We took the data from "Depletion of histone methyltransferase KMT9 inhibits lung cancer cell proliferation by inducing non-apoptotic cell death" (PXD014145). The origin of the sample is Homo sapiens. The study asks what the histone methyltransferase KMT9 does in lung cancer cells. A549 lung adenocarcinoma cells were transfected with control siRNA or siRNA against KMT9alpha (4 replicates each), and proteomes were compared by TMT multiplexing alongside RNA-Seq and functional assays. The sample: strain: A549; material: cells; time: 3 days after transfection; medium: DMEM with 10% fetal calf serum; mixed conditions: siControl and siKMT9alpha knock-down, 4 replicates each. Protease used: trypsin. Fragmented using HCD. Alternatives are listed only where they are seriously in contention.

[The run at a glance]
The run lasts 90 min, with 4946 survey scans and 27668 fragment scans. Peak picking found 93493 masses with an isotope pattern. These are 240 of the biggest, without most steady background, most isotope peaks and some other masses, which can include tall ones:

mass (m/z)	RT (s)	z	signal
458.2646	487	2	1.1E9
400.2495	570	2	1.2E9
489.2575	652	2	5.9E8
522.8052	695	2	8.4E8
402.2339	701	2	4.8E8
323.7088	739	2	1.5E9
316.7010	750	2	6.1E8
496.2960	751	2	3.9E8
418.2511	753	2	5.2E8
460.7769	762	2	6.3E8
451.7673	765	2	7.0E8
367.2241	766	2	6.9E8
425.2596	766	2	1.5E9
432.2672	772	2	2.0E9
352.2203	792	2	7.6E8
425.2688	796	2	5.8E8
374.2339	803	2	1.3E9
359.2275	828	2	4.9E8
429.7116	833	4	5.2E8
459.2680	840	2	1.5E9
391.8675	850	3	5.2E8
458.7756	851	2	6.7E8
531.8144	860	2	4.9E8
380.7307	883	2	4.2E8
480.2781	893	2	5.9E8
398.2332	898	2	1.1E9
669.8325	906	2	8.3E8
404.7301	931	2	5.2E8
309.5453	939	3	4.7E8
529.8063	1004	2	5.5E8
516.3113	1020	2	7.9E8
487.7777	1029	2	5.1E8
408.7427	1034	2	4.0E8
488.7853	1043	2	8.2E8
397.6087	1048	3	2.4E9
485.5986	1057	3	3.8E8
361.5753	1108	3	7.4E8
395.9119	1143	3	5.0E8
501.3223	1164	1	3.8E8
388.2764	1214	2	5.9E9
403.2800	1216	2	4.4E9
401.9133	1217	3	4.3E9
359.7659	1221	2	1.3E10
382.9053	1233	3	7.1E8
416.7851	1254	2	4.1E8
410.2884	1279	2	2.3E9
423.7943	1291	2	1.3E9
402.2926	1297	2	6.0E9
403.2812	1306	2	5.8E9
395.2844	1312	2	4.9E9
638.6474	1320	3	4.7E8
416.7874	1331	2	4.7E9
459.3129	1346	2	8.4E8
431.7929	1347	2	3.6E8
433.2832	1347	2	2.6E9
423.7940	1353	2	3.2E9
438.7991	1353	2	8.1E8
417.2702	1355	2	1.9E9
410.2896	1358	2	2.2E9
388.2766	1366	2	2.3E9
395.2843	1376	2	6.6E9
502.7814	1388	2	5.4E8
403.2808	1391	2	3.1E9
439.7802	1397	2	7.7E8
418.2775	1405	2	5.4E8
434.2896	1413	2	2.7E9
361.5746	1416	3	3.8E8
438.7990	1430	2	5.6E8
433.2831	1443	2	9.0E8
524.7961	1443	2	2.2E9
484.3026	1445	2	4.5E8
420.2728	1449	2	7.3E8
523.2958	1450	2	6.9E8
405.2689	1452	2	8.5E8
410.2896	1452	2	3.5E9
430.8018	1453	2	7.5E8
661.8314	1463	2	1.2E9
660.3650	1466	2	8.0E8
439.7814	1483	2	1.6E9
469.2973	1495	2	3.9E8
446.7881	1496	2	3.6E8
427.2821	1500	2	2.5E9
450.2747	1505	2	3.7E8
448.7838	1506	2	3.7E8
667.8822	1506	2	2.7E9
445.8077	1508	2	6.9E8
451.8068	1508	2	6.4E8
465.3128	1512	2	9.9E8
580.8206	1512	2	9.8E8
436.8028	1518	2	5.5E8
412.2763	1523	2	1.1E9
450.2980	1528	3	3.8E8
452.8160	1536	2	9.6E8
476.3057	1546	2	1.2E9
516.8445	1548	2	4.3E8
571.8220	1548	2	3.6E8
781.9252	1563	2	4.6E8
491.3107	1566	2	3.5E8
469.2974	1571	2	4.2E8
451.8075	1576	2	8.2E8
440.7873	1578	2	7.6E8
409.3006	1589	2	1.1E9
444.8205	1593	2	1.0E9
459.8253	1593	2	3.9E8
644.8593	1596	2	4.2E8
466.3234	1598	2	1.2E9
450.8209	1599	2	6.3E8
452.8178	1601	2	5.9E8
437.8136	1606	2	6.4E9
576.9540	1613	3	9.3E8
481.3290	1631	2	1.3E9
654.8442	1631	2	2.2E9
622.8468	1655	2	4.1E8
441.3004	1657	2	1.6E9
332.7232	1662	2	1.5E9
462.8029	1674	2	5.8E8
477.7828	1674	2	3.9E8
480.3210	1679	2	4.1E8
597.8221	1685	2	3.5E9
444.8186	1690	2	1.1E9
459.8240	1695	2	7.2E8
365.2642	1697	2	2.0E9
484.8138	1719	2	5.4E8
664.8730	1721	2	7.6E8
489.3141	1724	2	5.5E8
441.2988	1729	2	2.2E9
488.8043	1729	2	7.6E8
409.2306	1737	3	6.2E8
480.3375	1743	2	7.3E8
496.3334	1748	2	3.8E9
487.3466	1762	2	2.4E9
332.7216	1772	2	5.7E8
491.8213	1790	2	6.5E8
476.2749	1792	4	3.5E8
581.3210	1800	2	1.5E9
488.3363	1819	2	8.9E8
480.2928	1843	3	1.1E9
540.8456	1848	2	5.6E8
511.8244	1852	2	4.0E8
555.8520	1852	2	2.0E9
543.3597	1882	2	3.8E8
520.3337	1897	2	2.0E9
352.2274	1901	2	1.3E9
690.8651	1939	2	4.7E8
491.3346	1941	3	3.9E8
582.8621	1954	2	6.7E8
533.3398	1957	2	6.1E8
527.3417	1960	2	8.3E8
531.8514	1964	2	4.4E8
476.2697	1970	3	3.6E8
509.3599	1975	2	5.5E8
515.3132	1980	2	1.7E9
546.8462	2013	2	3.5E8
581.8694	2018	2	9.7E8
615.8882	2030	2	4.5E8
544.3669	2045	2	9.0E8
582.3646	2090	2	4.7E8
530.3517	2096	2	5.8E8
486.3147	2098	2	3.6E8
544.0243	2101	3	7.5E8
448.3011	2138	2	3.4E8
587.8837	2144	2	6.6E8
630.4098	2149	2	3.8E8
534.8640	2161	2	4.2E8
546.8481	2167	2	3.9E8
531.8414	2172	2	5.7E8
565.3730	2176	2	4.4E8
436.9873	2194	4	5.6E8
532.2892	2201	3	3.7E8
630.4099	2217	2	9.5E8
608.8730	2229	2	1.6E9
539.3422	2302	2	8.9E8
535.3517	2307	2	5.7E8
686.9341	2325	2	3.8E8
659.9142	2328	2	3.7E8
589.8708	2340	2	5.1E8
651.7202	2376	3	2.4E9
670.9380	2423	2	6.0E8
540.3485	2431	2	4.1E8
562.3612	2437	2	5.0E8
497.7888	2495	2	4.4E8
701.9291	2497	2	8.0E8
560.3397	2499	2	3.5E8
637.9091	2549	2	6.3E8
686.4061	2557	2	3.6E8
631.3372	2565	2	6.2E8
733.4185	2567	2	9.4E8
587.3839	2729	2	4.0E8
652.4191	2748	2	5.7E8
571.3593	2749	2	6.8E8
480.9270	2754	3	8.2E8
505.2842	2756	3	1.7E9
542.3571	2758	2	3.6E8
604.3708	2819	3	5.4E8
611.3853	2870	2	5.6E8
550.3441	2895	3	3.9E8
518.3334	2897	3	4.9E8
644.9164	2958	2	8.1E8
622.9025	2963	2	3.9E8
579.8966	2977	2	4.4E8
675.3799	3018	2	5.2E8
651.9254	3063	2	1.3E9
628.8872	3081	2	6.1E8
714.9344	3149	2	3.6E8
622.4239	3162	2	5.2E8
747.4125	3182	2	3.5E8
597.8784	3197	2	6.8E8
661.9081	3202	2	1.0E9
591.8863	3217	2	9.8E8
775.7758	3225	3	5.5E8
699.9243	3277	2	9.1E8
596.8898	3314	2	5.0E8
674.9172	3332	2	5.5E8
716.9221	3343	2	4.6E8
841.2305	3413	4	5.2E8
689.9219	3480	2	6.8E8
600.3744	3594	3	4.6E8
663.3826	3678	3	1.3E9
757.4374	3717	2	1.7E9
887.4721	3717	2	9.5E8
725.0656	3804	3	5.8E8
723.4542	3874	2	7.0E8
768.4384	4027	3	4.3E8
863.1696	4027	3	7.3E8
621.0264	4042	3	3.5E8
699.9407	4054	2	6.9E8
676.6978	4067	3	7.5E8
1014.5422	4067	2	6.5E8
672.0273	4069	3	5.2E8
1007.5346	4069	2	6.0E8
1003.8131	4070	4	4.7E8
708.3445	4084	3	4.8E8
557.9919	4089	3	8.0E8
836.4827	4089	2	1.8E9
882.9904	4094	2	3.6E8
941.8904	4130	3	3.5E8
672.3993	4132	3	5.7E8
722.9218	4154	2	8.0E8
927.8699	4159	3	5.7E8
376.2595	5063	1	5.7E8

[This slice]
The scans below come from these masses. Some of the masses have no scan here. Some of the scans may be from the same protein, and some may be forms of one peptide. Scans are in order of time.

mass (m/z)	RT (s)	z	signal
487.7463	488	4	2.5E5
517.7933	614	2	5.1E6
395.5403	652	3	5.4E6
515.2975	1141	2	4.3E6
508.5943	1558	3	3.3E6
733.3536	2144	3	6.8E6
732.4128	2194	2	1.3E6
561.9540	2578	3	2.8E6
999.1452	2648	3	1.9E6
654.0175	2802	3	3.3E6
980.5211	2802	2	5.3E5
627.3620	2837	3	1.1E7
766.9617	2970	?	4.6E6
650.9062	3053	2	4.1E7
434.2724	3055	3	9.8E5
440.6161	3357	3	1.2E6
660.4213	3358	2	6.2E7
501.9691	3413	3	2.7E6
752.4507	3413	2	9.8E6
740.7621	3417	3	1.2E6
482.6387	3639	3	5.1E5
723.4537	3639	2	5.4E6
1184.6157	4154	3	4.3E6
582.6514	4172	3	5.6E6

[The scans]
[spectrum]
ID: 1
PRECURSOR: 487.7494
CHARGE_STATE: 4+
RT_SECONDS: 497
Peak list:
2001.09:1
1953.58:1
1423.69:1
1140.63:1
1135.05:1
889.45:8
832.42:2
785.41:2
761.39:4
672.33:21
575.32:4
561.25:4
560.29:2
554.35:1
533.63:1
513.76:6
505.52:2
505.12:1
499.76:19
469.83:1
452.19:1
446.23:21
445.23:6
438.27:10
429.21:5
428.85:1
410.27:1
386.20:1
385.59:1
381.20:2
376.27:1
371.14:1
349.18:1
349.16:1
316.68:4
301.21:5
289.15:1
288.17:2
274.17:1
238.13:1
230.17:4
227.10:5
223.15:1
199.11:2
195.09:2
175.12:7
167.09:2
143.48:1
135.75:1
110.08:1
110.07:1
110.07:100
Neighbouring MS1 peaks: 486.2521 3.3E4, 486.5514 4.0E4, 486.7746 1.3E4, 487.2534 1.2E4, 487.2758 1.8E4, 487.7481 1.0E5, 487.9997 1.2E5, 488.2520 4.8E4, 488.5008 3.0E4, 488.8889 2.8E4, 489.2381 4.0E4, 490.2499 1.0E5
Labelled peaks: 110.07 [imm(H)]; 167.09 [int. HG-CO]; 175.12 [y1]; 195.09 [int. HG]; 199.11 [int. PE-CO]; 227.10 [int. PE]; 230.17 [cleaved tag]; 288.17 [b3(2+)]; 301.21 [b1]; 316.68 [b4(2+)]; 349.18 [y3]; 381.20 [b5(2+)]; 410.27 [a2]; 429.21 [y4-NH3]; 438.27 [b2]; 445.23 [b7(2+)]; 446.23 [y4]; 513.76 [b8(2+)]; 575.32 [b3]; 672.33 [y6]; 761.39 [b5]; 785.41 [y7]; 832.42 [b6]; 889.45 [b7]
First choice: [+229.1629]-AHHGEAGHHLPEPSSR
P(correct): 99%
Protein: Stanniocalcin-2 (STC2, O76061)

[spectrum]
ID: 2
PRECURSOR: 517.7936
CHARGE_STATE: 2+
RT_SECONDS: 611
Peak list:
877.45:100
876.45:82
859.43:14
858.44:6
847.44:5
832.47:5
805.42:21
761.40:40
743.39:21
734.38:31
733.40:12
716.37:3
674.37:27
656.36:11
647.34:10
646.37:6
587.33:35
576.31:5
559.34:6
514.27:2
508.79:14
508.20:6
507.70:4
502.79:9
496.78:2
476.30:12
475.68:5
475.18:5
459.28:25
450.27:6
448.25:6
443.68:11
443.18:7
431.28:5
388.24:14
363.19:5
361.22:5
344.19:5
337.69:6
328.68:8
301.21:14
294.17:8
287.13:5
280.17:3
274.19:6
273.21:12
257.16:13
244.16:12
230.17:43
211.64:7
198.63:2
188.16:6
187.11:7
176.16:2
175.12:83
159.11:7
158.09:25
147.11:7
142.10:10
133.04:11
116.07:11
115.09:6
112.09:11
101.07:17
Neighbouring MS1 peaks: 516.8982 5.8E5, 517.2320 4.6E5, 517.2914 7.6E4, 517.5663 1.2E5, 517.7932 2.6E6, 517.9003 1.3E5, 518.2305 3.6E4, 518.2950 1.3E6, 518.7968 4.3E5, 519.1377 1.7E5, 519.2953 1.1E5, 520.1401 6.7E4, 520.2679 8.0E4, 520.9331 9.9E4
Labelled peaks: 101.07 [imm(Q)]; 112.09 [imm(R-NH3)]; 158.09 [y1-NH3]; 159.11 [int. SV-CO]; 175.12 [y1]; 187.11 [int. SV]; 230.17 [cleaved tag]; 257.16 [y2-NH3]; 273.21 [a1]; 274.19 [y2]; 287.13 [int. SAQ]; 301.21 [b1]; 344.19 [y3-NH3]; 361.22 [y3]; 388.24 [b2]; 431.28 [a3]; 448.25 [y4]; 459.28 [b3]; 508.79 [p-H2O(2+)]; 559.34 [a4]; 576.31 [y5]; 587.33 [b4]; 646.37 [a5]; 647.34 [y6]; 656.36 [b5-H2O]; 674.37 [b5]; 716.37 [y7-H2O]; 733.40 [a6]; 734.38 [y7]; 743.39 [b6-H2O]; 761.40 [b6]
First choice: [+229.1629]-ASAQSSVR
P(correct): 99%
Protein: Arf-GAP with coiled-coil, ANK repeat and PH domain-containing protein 2 (ACAP2, Q15057)

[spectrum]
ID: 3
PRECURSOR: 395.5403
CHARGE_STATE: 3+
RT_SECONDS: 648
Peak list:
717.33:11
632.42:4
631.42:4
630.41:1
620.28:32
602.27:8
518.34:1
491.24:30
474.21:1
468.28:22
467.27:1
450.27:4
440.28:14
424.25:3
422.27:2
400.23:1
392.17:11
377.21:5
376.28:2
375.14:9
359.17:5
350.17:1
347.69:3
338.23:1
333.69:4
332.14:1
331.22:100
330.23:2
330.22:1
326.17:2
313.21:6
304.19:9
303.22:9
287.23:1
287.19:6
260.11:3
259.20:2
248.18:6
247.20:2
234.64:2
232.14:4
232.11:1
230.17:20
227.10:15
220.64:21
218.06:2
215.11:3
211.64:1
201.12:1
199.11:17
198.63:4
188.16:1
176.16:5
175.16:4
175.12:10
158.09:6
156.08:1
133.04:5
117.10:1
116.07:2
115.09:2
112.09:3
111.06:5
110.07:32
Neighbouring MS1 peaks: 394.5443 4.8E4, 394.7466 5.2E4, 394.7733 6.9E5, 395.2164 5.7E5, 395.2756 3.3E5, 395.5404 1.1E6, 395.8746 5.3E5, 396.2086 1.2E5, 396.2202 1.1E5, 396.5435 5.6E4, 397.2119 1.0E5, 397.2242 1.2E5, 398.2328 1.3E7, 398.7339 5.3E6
Labelled peaks: 110.07 [imm(H)]; 112.09 [imm(R-NH3)]; 133.04 [imm(C(cam))]; 158.09 [y1-NH3]; 175.12 [y1]; 199.11 [int. PE-CO]; 215.11 [y2-NH3]; 218.06 [int. C[+57.0215]G]; 227.10 [int. PE]; 230.17 [cleaved tag]; 232.11 [int. VC[+57.0215]-CO]; 232.14 [y2]; 234.64 [b2(2+)]; 260.11 [int. VC[+57.0215]]; 303.22 [a1]; 326.17 [int. PEV]; 331.22 [b1]; 347.69 [b4(2+)]; 350.17 [y6-H2O(2+)]; 359.17 [y6(2+)]; 375.14 [y3-NH3]; 392.17 [y3]; 440.28 [a2]; 450.27 [b2-H2O]; 468.28 [b2]; 474.21 [y4-NH3]; 491.24 [y4]; 602.27 [y5-H2O]; 620.28 [y5]; 717.33 [y6]
First choice: [+229.1629]-THPEVC[+57.0215]GR
P(correct): 99%
Protein: TRAF-type zinc finger domain-containing protein 1 (TRAFD1, O14545)

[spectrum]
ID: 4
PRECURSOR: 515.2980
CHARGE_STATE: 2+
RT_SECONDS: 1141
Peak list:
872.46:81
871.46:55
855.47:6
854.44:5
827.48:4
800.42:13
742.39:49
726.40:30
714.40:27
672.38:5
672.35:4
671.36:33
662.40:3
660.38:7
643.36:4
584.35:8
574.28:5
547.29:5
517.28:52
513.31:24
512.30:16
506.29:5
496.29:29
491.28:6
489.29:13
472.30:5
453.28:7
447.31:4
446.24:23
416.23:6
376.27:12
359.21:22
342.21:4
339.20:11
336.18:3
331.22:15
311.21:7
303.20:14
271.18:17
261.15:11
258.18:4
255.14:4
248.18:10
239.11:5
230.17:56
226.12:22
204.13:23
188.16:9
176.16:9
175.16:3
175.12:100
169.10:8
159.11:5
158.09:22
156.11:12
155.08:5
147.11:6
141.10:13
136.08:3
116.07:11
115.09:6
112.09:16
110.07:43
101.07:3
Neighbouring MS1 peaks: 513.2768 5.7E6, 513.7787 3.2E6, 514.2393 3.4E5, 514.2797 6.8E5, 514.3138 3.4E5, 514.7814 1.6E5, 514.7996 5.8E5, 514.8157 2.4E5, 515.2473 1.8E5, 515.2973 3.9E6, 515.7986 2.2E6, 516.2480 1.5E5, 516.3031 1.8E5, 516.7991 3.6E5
Labelled peaks: 112.09 [imm(R-NH3)]; 141.10 [int. AP-CO]; 155.08 [int. PG]; 158.09 [y1-NH3]; 169.10 [int. AP]; 175.12 [y1]; 226.12 [int. APG]; 230.17 [cleaved tag]; 271.18 [y2-NH3]; 331.22 [a1]; 339.20 [int. PGAL]; 342.21 [y3-NH3]; 359.21 [b1]; 446.24 [b2]; 489.29 [a3]; 496.29 [y5-NH3]; 506.29 [p-H2O(2+)]; 513.31 [y5]; 517.28 [b3]; 584.35 [y6]; 643.36 [a5]; 671.36 [b5]; 714.40 [a6]; 742.39 [b6]; 827.48 [a7]; 855.47 [b7]
First choice: [+229.1629]-ESAPGALR
P(correct): 99%
Protein: Glutathione hydrolase 7 (GGT7, Q9UJ14)

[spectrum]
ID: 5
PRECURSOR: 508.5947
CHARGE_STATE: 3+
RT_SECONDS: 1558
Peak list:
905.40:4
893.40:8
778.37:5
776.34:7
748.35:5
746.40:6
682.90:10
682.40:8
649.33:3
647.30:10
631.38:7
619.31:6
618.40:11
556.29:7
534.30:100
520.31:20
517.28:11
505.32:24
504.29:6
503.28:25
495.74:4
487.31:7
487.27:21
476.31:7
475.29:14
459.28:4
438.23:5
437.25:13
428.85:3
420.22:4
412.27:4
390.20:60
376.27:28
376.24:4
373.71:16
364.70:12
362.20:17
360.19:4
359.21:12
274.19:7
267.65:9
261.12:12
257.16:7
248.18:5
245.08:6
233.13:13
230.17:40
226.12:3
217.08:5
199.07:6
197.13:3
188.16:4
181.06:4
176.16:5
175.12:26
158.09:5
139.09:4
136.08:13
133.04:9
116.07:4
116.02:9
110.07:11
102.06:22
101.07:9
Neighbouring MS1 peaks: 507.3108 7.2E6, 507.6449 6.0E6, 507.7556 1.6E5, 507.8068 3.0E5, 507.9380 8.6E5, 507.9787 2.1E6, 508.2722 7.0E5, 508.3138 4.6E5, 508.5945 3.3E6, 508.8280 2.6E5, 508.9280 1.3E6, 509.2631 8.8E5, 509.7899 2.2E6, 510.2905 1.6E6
Labelled peaks: 102.06 [imm(E)]; 133.04 [a1]; 136.08 [imm(Y)]; 158.09 [y1-NH3]; 175.12 [y1]; 230.17 [cleaved tag]; 257.16 [y2-NH3]; 267.65 [y4(2+)]; 274.19 [y2]; 360.19 [int. PYV]; 364.70 [b4-H2O(2+)]; 373.71 [b4(2+)]; 420.22 [y3-NH3]; 437.25 [y3]; 438.23 [b5(2+)]; 495.74 [b6(2+)]; 517.28 [y4-NH3]; 534.30 [y4]; 631.38 [b3]; 649.33 [y5]; 746.40 [b4]; 778.37 [y6]; 893.40 [y7]
First choice: C[+57.0215]LK[+229.1629]DEDPYVR
P(correct): 99%
Protein: AP-1 complex subunit beta-1 (AP1B1, Q10567) (or a close relative)

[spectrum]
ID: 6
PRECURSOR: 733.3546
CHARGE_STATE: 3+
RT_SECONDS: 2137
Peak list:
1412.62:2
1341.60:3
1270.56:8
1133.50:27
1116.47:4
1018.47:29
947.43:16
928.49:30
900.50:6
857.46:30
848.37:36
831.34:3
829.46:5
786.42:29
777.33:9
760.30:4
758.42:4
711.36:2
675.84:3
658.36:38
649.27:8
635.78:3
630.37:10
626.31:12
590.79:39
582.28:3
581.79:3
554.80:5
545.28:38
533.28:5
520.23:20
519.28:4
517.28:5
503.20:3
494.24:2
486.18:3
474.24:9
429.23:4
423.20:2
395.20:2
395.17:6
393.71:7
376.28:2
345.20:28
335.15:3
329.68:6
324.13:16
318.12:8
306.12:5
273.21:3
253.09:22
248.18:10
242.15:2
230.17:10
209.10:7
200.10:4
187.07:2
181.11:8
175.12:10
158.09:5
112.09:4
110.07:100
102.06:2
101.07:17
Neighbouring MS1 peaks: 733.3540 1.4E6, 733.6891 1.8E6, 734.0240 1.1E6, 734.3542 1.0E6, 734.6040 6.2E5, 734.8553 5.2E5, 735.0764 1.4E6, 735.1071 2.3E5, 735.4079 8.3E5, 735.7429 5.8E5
Labelled peaks: 101.07 [imm(Q)]; 102.06 [imm(E)]; 110.07 [imm(H)]; 112.09 [imm(R-NH3)]; 158.09 [y1-NH3]; 175.12 [y1]; 181.11 [int. AH-CO]; 187.07 [int. DA]; 200.10 [int. QA]; 209.10 [int. AH]; 230.17 [cleaved tag]; 242.15 [int. IQ]; 253.09 [int. HD]; 318.12 [y2-NH3]; 324.13 [int. AHD]; 335.15 [y2]; 345.20 [b1]; 395.17 [int. AAHD]; 423.20 [int. HDAV]; 474.24 [b2]; 503.20 [y4-NH3]; 517.28 [a3]; 520.23 [y4]; 533.28 [b8(2+)]; 545.28 [b3]; 581.79 [b9-H2O(2+)]; 582.28 [b9-NH3(2+)]; 590.79 [b9(2+)]; 626.31 [b10(2+)]; 630.37 [a4]; 635.78 [y11(2+)]; 649.27 [y5]; 658.36 [b4]; 675.84 [b11(2+)]; 711.36 [b12(2+)]; 758.42 [a5]; 760.30 [y6-NH3]; 777.33 [y6]; 786.42 [b5]; 829.46 [a6]; 831.34 [y7-NH3]; 848.37 [y7]; 857.46 [b6]; 900.50 [a7]; 928.49 [b7]; 947.43 [y8]; 1018.47 [y9]; 1116.47 [y10-NH3]; 1133.50 [y10]; 1270.56 [y11]; 1341.60 [y12]; 1412.62 [y13]
First choice: [+229.1629]-N[+0.9840]EAIQAAHDAVAQEGQC[+57.0215]R
P(correct): 99%
Protein: Ubiquitin carboxyl-terminal hydrolase isozyme L1 (UCHL1, P09936)

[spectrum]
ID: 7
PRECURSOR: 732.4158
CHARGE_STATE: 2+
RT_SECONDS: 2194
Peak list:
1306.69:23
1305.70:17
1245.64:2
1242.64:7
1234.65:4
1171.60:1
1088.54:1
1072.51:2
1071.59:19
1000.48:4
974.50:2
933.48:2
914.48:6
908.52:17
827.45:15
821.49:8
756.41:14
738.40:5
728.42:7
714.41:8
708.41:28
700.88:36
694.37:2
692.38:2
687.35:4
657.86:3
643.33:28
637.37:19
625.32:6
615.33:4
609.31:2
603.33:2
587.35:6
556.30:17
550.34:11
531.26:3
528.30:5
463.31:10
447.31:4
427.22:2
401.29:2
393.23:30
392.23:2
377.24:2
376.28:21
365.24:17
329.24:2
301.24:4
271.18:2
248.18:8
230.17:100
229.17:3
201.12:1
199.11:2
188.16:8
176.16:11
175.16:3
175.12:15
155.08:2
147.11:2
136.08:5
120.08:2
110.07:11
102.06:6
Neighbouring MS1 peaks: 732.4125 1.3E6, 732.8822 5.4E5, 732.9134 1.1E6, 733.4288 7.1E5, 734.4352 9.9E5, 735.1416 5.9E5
Labelled peaks: 136.08 [imm(Y)]; 201.12 [int. SI]; 230.17 [cleaved tag]; 365.24 [a1]; 376.28 [y1]; 393.23 [b1]; 463.31 [y2]; 528.30 [a2]; 550.34 [y3]; 556.30 [b2]; 615.33 [a3]; 625.32 [b3-H2O]; 637.37 [y4]; 643.33 [b3]; 708.41 [y5]; 728.42 [a4]; 738.40 [b4-H2O]; 756.41 [b4]; 821.49 [y6]; 827.45 [b5]; 908.52 [y7]; 914.48 [b6]; 1071.59 [y8]; 1088.54 [b8]
First choice: [+229.1629]-YYSIASSSK[+229.1629]
P(correct): 90%
Protein: NADPH--cytochrome P450 reductase (POR, P16435)

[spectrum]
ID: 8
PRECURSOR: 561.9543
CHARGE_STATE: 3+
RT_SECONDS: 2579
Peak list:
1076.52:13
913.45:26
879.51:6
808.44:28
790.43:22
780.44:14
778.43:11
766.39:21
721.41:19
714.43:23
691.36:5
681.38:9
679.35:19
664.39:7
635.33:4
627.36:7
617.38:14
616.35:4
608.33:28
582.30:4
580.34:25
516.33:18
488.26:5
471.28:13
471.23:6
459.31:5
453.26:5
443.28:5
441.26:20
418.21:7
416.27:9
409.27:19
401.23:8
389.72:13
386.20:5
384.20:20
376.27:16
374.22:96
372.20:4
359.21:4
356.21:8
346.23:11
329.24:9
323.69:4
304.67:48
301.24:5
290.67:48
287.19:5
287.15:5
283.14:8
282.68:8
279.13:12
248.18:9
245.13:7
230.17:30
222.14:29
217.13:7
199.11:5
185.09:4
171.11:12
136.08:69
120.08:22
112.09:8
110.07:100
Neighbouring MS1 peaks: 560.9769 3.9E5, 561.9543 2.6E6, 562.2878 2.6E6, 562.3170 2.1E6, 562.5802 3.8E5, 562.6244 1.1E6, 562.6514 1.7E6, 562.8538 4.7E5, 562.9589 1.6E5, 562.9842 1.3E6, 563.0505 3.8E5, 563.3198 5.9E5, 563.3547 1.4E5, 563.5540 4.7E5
Labelled peaks: 110.07 [imm(H)]; 112.09 [imm(R-NH3)]; 120.08 [imm(F)]; 136.08 [imm(Y)]; 185.09 [int. SP]; 217.13 [int. PF-CO]; 230.17 [cleaved tag]; 245.13 [int. PF]; 279.13 [y2]; 283.14 [y4-NH3(2+)]; 287.19 [b1]; 304.67 [b4(2+)]; 346.23 [a2]; 356.21 [b2-H2O]; 374.22 [b2]; 386.20 [b5(2+)]; 401.23 [int. PFR]; 418.21 [y3-NH3]; 443.28 [a3]; 453.26 [b3-H2O]; 471.28 [b3]; 488.26 [int. SPFR]; 580.34 [a4]; 582.30 [y4]; 608.33 [b4]; 679.35 [y5]; 766.39 [y6]; 913.45 [y7]; 1076.52 [y8]
First choice: [+229.1629]-GSPHYFSPFRPY
P(correct): 99%
Protein: Serine/arginine-rich splicing factor 9 (SRSF9, Q13242)
Probably mixed in: [+229.1629]-VSFTGSVPTGM[+15.9949]K[+229.1629] (3+, m/z 562.32): 376.27 [y1]; 416.27 [b2]; 664.39 [b4]; 681.38 [y4]; 721.41 [b5]; 778.43 [y5]; 808.44 [b6]

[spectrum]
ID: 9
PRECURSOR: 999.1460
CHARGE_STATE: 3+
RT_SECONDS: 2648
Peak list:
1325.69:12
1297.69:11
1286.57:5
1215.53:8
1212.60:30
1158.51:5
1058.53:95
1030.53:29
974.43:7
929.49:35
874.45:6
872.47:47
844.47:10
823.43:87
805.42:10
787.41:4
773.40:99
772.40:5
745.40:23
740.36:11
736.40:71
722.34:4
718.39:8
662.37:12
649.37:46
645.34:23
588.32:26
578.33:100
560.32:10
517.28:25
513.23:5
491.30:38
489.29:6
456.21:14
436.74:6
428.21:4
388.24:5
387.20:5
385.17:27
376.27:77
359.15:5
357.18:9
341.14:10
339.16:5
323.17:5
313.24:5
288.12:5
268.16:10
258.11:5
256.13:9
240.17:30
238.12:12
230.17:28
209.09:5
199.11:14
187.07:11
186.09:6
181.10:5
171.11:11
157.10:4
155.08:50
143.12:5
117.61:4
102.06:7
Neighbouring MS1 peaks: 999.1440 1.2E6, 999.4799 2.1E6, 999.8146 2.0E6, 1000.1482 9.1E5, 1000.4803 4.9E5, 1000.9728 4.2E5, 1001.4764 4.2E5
Labelled peaks: 102.06 [imm(E)]; 143.12 [int. GI-CO]; 155.08 [int. PG]; 157.10 [int. VG]; 171.11 [int. GI]; 181.10 [int. PT-H2O]; 186.09 [int. GQ]; 187.07 [int. GE]; 199.11 [int. PT]; 230.17 [cleaved tag]; 238.12 [int. PTG-H2O]; 256.13 [int. PTG]; 258.11 [int. EAG]; 268.16 [int. PGI]; 288.12 [int. TGE]; 341.14 [int. GEPG]; 359.15 [int. TEAG]; 376.27 [y1]; 385.17 [int. PTGE]; 388.24 [b2]; 456.21 [int. PTGEA]; 489.29 [a3]; 491.30 [y2]; 513.23 [int. PTGEAG]; 517.28 [b3]; 560.32 [y3-H2O]; 578.33 [y3]; 588.32 [b4]; 645.34 [b5]; 649.37 [y4]; 718.39 [y5-H2O]; 736.40 [y5]; 745.40 [a6]; 773.40 [b6]; 805.42 [y6-H2O]; 823.43 [y6]; 844.47 [a7]; 872.47 [b7]; 929.49 [b8]; 974.43 [y7]; 1030.53 [a9]; 1058.53 [b9]; 1158.51 [y9]; 1212.60 [b11]; 1215.53 [y10]; 1286.57 [y11]; 1297.69 [a12]; 1325.69 [b12]
First choice: [+229.1629]-GTEAGQVGEPGIPTGEAGPSC[+47.9847]SSASDK[+229.1629]
P(correct): 90%
Protein: Protein phosphatase 1G (PPM1G, O15355)

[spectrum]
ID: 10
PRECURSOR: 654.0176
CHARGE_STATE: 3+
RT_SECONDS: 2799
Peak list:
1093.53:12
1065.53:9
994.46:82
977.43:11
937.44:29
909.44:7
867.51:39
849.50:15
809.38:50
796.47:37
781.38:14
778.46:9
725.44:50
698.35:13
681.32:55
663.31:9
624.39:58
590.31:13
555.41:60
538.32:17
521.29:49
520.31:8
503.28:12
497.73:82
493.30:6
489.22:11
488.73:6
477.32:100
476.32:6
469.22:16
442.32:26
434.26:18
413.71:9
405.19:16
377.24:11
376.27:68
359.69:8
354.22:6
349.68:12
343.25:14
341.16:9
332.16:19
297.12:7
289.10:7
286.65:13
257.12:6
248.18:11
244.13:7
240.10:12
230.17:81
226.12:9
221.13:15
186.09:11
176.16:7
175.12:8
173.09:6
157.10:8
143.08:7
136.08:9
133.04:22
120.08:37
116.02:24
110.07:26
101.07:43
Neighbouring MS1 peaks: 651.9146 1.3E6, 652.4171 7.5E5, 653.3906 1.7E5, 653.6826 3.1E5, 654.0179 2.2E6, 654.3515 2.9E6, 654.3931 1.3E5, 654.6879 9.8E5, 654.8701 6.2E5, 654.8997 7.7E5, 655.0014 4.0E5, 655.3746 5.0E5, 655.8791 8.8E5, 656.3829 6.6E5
Labelled peaks: 101.07 [imm(Q)]; 120.08 [imm(F)]; 133.04 [imm(C(cam))]; 143.08 [int. AA]; 157.10 [int. GV]; 173.09 [int. AT]; 186.09 [int. QG]; 226.12 [int. AAT-H2O]; 230.17 [cleaved tag]; 244.13 [int. AAT]; 257.12 [int. QQ]; 289.10 [int. C[+57.0215]Q]; 354.22 [y4-H2O(2+)]; 376.27 [y1]; 377.24 [b1]; 434.26 [b2]; 477.32 [y2]; 493.30 [a3]; 503.28 [b3-H2O]; 521.29 [b3]; 624.39 [y3]; 663.31 [b4-H2O]; 681.32 [b4]; 725.44 [y4]; 778.46 [y5-H2O]; 781.38 [a5]; 796.47 [y5]; 809.38 [b5]; 849.50 [y6-H2O]; 867.51 [y6]; 909.44 [a6]; 937.44 [b6]; 977.43 [b7-NH3]; 994.46 [b7]; 1065.53 [a8]; 1093.53 [b8]
First choice: [+229.1629]-FGSC[+57.0215]QQGVAATFTK[+229.1629]
P(correct): 99%
Protein: Integrin alpha-6 (ITGA6, P23229)

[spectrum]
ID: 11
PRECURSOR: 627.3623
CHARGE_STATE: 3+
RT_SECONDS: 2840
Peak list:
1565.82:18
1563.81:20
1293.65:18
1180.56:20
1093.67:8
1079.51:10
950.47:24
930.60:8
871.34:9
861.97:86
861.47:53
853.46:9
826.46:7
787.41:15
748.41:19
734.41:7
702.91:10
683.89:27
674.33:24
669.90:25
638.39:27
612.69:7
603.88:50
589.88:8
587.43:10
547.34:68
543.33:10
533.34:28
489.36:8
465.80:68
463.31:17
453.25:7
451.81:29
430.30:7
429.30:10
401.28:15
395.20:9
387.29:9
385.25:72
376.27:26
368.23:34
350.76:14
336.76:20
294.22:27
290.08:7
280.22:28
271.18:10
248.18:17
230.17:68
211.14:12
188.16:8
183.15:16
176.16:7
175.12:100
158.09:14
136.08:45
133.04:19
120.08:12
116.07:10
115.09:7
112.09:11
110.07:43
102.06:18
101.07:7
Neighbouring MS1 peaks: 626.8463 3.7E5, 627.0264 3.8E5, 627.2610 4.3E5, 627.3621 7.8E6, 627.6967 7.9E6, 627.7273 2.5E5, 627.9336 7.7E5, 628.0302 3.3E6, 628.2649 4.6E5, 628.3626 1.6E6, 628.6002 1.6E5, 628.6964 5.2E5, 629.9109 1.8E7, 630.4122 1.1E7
Labelled peaks: 102.06 [imm(E)]; 112.09 [imm(R-NH3)]; 133.04 [imm(C(cam))]; 136.08 [imm(Y)]; 158.09 [y1-NH3]; 175.12 [y1]; 183.15 [int. PL-CO]; 211.14 [int. PL]; 230.17 [cleaved tag]; 271.18 [y2-NH3]; 290.08 [int. C[+57.0215]E]; 294.22 [b1(2+)]; 350.76 [b2(2+)]; 368.23 [y3-NH3]; 385.25 [y3]; 401.28 [b3(2+)]; 465.80 [b4(2+)]; 547.34 [b5(2+)]; 587.43 [b1]; 603.88 [b6(2+)]; 674.33 [y5]; 683.89 [b7(2+)]; 748.41 [b8(2+)]; 787.41 [y6]; 930.60 [b4]; 950.47 [y7]; 1079.51 [y8]; 1093.67 [b5]; 1180.56 [y9]; 1293.65 [y10]
First choice: [+229.1629]-K[+229.1629]ITEYLC[+57.0215]EPLR
P(correct): 99%
Protein: AP-1 complex subunit beta-1 (AP1B1, Q10567) (or a close relative)

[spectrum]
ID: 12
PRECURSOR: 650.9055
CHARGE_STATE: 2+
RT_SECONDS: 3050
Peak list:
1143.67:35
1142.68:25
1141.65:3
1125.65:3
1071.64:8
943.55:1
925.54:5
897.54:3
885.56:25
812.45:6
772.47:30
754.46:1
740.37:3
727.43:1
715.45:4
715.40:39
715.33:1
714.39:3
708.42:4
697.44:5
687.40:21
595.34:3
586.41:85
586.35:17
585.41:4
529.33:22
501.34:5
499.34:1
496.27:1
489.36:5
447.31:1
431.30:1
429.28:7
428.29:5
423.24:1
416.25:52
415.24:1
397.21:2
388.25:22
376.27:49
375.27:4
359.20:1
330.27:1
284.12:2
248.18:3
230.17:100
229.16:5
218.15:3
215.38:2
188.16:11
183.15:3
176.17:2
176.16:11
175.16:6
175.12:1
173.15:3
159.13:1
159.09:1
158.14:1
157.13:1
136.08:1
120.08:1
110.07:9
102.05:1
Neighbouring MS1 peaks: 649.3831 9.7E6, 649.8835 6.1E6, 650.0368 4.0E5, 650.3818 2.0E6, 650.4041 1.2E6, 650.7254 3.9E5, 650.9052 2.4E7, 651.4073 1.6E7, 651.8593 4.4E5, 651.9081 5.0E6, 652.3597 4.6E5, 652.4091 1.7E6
Labelled peaks: 102.05 [imm(E)]; 159.09 [imm(W)]; 230.17 [cleaved tag]; 284.12 [int. GEP]; 376.27 [y1]; 388.25 [a1]; 397.21 [int. LGEP]; 416.25 [b1]; 489.36 [y2]; 501.34 [a2]; 529.33 [b2]; 586.35 [b3]; 586.41 [y3]; 687.40 [a4]; 697.44 [y4-H2O]; 715.40 [b4]; 715.45 [y4]; 754.46 [y5-H2O]; 772.47 [y5]; 812.45 [b5]; 885.56 [y6]; 897.54 [a6]; 925.54 [b6]
First choice: [+229.1629]-WLGEPIK[+229.1629]
P(correct): 99%
Protein: Protein arginine N-methyltransferase 5 (PRMT5, O14744)

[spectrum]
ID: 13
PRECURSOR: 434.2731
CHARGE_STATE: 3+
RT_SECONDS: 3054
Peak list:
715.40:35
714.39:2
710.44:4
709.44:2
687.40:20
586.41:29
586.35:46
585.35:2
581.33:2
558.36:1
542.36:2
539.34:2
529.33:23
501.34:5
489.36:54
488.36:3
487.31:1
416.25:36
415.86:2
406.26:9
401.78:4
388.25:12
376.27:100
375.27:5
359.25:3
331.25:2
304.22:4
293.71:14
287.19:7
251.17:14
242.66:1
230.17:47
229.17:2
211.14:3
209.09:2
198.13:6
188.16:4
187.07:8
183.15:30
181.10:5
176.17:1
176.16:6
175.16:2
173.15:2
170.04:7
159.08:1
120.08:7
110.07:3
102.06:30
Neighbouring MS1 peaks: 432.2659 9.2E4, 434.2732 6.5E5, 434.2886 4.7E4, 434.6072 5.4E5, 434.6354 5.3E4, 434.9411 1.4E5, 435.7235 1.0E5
The same neutral mass as scan 12, in a different charge state and at about the same time. Shared peaks include that scan's b1, b2, b3, b4, y1, y2 and y3.
Labelled peaks: 102.06 [imm(E)]; 159.08 [int. GE-CO]; 183.15 [int. PI-CO]; 187.07 [int. GE]; 211.14 [int. PI]; 230.17 [cleaved tag]; 293.71 [y3(2+)]; 359.25 [y1-NH3]; 376.27 [y1]; 388.25 [a1]; 416.25 [b1]; 489.36 [y2]; 501.34 [a2]; 529.33 [b2]; 558.36 [a3]; 586.35 [b3]; 586.41 [y3]; 687.40 [a4]; 715.40 [b4]
First choice: [+229.1629]-WLGEPIK[+229.1629]
P(correct): 98%
Protein: Protein arginine N-methyltransferase 5 (PRMT5, O14744)

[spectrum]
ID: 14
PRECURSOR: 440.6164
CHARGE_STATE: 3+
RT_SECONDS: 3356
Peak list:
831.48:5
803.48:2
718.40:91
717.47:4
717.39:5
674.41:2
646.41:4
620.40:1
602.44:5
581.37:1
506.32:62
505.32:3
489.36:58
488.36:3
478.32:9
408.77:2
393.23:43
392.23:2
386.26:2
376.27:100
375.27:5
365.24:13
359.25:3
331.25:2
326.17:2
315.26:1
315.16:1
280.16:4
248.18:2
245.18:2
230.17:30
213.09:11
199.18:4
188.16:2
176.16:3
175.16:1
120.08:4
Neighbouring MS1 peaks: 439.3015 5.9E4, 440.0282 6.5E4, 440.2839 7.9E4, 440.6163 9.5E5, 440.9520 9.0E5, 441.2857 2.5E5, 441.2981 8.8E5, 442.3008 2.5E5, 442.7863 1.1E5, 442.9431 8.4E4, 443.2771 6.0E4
Labelled peaks: 213.09 [int. PD]; 230.17 [cleaved tag]; 245.18 [y2(2+)]; 326.17 [int. LPD]; 359.25 [y1-NH3]; 365.24 [a1]; 376.27 [y1]; 393.23 [b1]; 478.32 [a2]; 489.36 [y2]; 506.32 [b2]; 602.44 [y3]; 717.47 [y4]; 718.40 [b4]; 803.48 [a5]; 831.48 [b5]
First choice: [+229.1629]-YLPDIIK[+229.1629]
P(correct): 99%
Protein: Protein phosphatase 1G (PPM1G, O15355)

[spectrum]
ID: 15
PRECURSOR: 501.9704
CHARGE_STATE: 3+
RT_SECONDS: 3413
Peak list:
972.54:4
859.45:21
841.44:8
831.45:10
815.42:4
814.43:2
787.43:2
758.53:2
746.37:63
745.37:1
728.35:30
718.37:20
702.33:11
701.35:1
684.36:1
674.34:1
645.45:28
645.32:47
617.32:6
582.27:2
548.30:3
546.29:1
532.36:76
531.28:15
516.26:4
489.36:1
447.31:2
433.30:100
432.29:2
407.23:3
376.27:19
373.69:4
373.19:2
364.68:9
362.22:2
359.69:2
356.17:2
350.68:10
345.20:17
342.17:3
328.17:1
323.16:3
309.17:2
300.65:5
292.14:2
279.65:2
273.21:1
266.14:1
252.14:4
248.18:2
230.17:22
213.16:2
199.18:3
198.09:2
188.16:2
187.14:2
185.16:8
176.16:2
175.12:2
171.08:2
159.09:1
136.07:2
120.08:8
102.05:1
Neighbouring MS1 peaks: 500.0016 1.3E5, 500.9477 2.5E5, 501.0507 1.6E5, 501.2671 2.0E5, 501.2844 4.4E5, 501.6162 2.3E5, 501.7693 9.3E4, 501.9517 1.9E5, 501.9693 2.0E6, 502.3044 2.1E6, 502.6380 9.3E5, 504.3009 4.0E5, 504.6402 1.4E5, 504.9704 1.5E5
Labelled peaks: 159.09 [imm(W)]; 185.16 [int. IV-CO]; 213.16 [int. IV]; 230.17 [cleaved tag]; 345.20 [b1]; 376.27 [y1]; 433.30 [y2]; 531.28 [b2]; 532.36 [y3]; 617.32 [a3]; 645.32 [b3]; 645.45 [y4]; 718.37 [a4]; 728.35 [b4-H2O]; 746.37 [b4]; 758.53 [y5]; 831.45 [a5]; 841.44 [b5-H2O]; 859.45 [b5]; 972.54 [b6]
First choice: [+229.1629]-DWNTLIVGK[+229.1629]
P(correct): 99%
Protein: Protein arginine N-methyltransferase 5 (PRMT5, O14744)

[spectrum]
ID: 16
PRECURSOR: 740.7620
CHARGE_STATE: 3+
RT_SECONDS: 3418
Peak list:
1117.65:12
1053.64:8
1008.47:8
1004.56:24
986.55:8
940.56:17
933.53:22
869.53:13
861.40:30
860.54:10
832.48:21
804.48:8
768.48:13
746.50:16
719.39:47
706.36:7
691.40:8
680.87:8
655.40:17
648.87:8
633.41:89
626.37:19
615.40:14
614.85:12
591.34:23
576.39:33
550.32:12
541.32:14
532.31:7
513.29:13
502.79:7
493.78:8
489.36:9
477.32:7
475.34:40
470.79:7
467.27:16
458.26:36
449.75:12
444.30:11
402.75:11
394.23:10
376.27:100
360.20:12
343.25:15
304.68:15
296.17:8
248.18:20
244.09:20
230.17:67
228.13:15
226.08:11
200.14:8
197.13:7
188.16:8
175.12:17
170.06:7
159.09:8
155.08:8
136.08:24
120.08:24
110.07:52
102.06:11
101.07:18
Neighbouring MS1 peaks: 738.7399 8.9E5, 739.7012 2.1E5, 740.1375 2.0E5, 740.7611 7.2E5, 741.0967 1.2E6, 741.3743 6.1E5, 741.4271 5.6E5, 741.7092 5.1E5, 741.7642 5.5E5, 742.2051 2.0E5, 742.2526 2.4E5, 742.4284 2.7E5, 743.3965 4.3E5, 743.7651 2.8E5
Labelled peaks: 101.07 [imm(Q)]; 102.06 [imm(E)]; 200.14 [int. LN-CO]; 226.08 [int. NE-H2O]; 228.13 [int. LN]; 230.17 [cleaved tag]; 244.09 [int. NE]; 343.25 [b1]; 376.27 [y1]; 444.30 [b2]; 475.34 [y2]; 576.39 [y3]; 591.34 [b3]; 615.40 [y4-H2O]; 633.41 [y4]; 655.40 [b4-CH4SO]; 691.40 [a4]; 719.39 [b4]; 746.50 [y5]; 768.48 [b5-CH4SO]; 804.48 [a5]; 832.48 [b5]; 860.54 [y6]; 869.53 [b6-CH4SO]; 933.53 [b6]; 940.56 [b7-CH4SO]; 986.55 [b7-H2O]; 1004.56 [b7]; 1053.64 [b8-CH4SO]; 1117.65 [b8]
First choice: [+229.1629]-LTM[+15.9949]QITALNENLGTVK[+229.1629]
P(correct): 99%
Protein: Early endosome antigen 1 (EEA1, Q15075)

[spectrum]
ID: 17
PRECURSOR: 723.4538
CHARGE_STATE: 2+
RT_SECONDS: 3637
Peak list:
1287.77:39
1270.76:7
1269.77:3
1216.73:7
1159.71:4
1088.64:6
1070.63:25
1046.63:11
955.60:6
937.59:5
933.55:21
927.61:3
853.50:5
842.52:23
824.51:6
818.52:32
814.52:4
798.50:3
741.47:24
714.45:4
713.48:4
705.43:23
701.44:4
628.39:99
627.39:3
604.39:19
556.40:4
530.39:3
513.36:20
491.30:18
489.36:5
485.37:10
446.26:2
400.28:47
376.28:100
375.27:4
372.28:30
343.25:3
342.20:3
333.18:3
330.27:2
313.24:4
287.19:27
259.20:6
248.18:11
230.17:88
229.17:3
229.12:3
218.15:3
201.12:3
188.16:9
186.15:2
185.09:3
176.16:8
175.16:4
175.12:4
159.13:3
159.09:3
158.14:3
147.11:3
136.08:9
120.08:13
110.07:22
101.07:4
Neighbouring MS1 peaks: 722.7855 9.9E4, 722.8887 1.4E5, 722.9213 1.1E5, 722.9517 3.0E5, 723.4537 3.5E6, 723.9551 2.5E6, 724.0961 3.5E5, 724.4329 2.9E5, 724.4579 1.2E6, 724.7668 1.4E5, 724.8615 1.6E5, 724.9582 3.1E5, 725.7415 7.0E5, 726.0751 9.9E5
Labelled peaks: 201.12 [int. ID-CO]; 229.12 [int. ID]; 230.17 [cleaved tag]; 259.20 [a1]; 287.19 [b1]; 342.20 [int. LID]; 372.28 [a2]; 376.28 [y1]; 400.28 [b2]; 485.37 [a3]; 491.30 [y2]; 513.36 [b3]; 604.39 [y3]; 628.39 [b4]; 705.43 [y4]; 713.48 [a5]; 714.45 [p-H2O(2+)]; 741.47 [b5]; 814.52 [a6]; 818.52 [y5]; 824.51 [b6-H2O]; 842.52 [b6]; 927.61 [a7]; 933.55 [y6]; 937.59 [b7-H2O]; 955.60 [b7]; 1046.63 [y7]; 1070.63 [b8]; 1159.71 [y8]
First choice: [+229.1629]-GLIDLTLDK[+229.1629]
P(correct): 99%
Protein: Interferon-related developmental regulator 1 (IFRD1, O00458)

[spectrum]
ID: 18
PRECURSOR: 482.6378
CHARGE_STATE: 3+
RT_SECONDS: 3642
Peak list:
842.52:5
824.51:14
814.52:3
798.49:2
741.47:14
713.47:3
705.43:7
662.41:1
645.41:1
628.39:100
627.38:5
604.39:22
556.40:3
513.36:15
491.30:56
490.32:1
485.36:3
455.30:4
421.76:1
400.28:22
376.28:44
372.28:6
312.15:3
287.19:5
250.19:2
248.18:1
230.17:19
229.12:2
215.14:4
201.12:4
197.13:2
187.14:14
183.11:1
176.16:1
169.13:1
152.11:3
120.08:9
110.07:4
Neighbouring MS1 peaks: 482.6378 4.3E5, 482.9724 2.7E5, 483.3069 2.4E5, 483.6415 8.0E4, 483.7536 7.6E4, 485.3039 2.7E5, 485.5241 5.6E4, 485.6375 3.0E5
The same neutral mass as scan 17, in a different charge state and at about the same time. Shared peaks include scan 17's b3, b4, b5, b6, y1, y2, y3 and y4.
Labelled peaks: 187.14 [int. LT-CO]; 197.13 [int. LT-H2O]; 201.12 [int. ID-CO]; 215.14 [int. LT]; 229.12 [int. ID]; 230.17 [cleaved tag]; 287.19 [b1]; 372.28 [a2]; 376.28 [y1]; 400.28 [b2]; 485.36 [a3]; 491.30 [y2]; 513.36 [b3]; 604.39 [y3]; 628.39 [b4]; 705.43 [y4]; 713.47 [a5]; 741.47 [b5]; 824.51 [b6-H2O]; 842.52 [b6]
First choice: [+229.1629]-GLIDLTLDK[+229.1629]
P(correct): 99%
Protein: Interferon-related developmental regulator 1 (IFRD1, O00458)

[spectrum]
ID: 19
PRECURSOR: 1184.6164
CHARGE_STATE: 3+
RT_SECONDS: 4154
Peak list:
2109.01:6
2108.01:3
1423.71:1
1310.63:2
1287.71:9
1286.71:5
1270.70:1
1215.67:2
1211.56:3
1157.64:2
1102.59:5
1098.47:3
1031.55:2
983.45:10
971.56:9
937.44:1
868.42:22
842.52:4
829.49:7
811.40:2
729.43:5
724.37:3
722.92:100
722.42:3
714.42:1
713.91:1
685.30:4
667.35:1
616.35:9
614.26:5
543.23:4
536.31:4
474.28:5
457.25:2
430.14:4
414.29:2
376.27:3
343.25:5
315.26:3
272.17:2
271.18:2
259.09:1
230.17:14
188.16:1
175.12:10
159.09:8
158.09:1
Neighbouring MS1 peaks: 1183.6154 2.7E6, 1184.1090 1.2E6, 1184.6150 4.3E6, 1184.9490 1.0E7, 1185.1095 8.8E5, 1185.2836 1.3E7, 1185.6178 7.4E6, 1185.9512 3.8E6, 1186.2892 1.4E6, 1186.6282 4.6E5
Labelled peaks: nothing assigned
First choice: unassigned

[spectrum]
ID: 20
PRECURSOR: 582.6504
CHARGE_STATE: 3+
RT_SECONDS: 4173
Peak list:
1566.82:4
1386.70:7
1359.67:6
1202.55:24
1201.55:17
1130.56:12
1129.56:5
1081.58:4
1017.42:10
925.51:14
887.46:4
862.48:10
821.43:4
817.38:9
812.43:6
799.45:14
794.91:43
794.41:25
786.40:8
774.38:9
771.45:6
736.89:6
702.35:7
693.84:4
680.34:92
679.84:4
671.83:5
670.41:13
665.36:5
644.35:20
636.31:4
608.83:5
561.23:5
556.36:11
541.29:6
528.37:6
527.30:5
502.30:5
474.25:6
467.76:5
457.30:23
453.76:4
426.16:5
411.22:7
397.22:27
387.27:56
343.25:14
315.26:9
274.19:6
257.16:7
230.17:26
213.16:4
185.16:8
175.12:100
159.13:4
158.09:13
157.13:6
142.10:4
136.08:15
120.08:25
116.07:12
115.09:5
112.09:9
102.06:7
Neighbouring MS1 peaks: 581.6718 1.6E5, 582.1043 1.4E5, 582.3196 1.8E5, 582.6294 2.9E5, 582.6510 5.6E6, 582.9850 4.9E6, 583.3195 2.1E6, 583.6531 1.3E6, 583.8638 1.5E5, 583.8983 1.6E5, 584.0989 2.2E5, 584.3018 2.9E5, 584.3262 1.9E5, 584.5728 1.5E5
Labelled peaks: 112.09 [imm(R-NH3)]; 120.08 [imm(F)]; 136.08 [imm(Y)]; 158.09 [y1-NH3]; 175.12 [y1]; 185.16 [int. LV-CO]; 213.16 [int. LV]; 230.17 [cleaved tag]; 257.16 [y2-NH3]; 274.19 [y2]; 315.26 [a1]; 343.25 [b1]; 387.27 [y3]; 426.16 [int. FYD]; 457.30 [b2]; 502.30 [y4]; 528.37 [a3]; 556.36 [b3]; 665.36 [y5]; 670.41 [b4]; 693.84 [y11-NH3(2+)]; 702.35 [y11(2+)]; 812.43 [y6]; 821.43 [b5]; 925.51 [y7]; 1081.58 [b7]; 1359.67 [b9]
First choice: [+229.1629]-INVNEIFYDLVR and a sodium ion in place of a proton (+21.982 Da), position not fixed by the fragments
P(correct): 90%
Protein: Ras-related protein Rap-1A (RAP1A, P62834) (or a close relative)

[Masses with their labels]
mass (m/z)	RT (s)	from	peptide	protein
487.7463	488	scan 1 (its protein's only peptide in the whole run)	[+229.1629]-AHHGEAGHHLPEPSSR	STC2 (rests on one peptide)
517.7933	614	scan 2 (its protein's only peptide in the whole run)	[+229.1629]-ASAQSSVR	ACAP2 (rests on one peptide)
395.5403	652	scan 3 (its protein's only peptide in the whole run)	[+229.1629]-THPEVC[+57.0215]GR	TRAFD1 (rests on one peptide)
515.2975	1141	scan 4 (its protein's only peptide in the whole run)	[+229.1629]-ESAPGALR	GGT7 (rests on one peptide)
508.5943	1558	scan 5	C[+57.0215]LK[+229.1629]DEDPYVR	AP1B1 (or a close relative)
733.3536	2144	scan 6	[+229.1629]-N[+0.9840]EAIQAAHDAVAQEGQC[+57.0215]R	UCHL1
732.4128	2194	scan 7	[+229.1629]-YYSIASSSK[+229.1629]	POR
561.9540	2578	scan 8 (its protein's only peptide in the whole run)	[+229.1629]-GSPHYFSPFRPY	SRSF9 (rests on one peptide)
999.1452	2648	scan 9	[+229.1629]-GTEAGQVGEPGIPTGEAGPSC[+47.9847]SSASDK[+229.1629]	PPM1G
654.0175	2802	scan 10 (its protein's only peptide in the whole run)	[+229.1629]-FGSC[+57.0215]QQGVAATFTK[+229.1629]	ITGA6 (rests on one peptide)
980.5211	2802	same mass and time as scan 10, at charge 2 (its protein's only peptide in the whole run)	[+229.1629]-FGSC[+57.0215]QQGVAATFTK[+229.1629]	ITGA6 (rests on one peptide)
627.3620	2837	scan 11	[+229.1629]-K[+229.1629]ITEYLC[+57.0215]EPLR	AP1B1 (or a close relative)
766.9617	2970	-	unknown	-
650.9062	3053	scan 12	[+229.1629]-WLGEPIK[+229.1629]	PRMT5
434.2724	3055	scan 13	[+229.1629]-WLGEPIK[+229.1629]	PRMT5
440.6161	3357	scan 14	[+229.1629]-YLPDIIK[+229.1629]	PPM1G
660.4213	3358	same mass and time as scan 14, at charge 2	[+229.1629]-YLPDIIK[+229.1629]	PPM1G
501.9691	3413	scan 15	[+229.1629]-DWNTLIVGK[+229.1629]	PRMT5
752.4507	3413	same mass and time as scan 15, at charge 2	[+229.1629]-DWNTLIVGK[+229.1629]	PRMT5
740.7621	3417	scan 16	[+229.1629]-LTM[+15.9949]QITALNENLGTVK[+229.1629]	EEA1
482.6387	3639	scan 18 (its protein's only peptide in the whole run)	[+229.1629]-GLIDLTLDK[+229.1629]	IFRD1 (rests on one peptide)
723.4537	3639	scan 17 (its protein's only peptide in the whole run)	[+229.1629]-GLIDLTLDK[+229.1629]	IFRD1 (rests on one peptide)
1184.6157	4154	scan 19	unknown	-
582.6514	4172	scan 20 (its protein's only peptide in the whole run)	[+229.1629]-INVNEIFYDLVR plus a sodium ion in place of a proton (+21.982 Da), site not determined	RAP1A (or a close relative) (rests on one peptide)

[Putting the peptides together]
- Scans 5 and 11: 2 peptides of AP-1 complex subunit beta-1 (AP1B1, Q10567). These scans cover residues 117-127 and 129-138 of its 949 residues. Each could also come from a close relative.
- Scans 9 and 14: 2 peptides of Protein phosphatase 1G (PPM1G, O15355). These scans cover residues 74-80 and 221-247 of its 546 residues.
- Scans 12, 13 and 15: 2 peptides of Protein arginine N-methyltransferase 5 (PRMT5, O14744). These scans cover residues 77-85 and 221-227 of its 637 residues.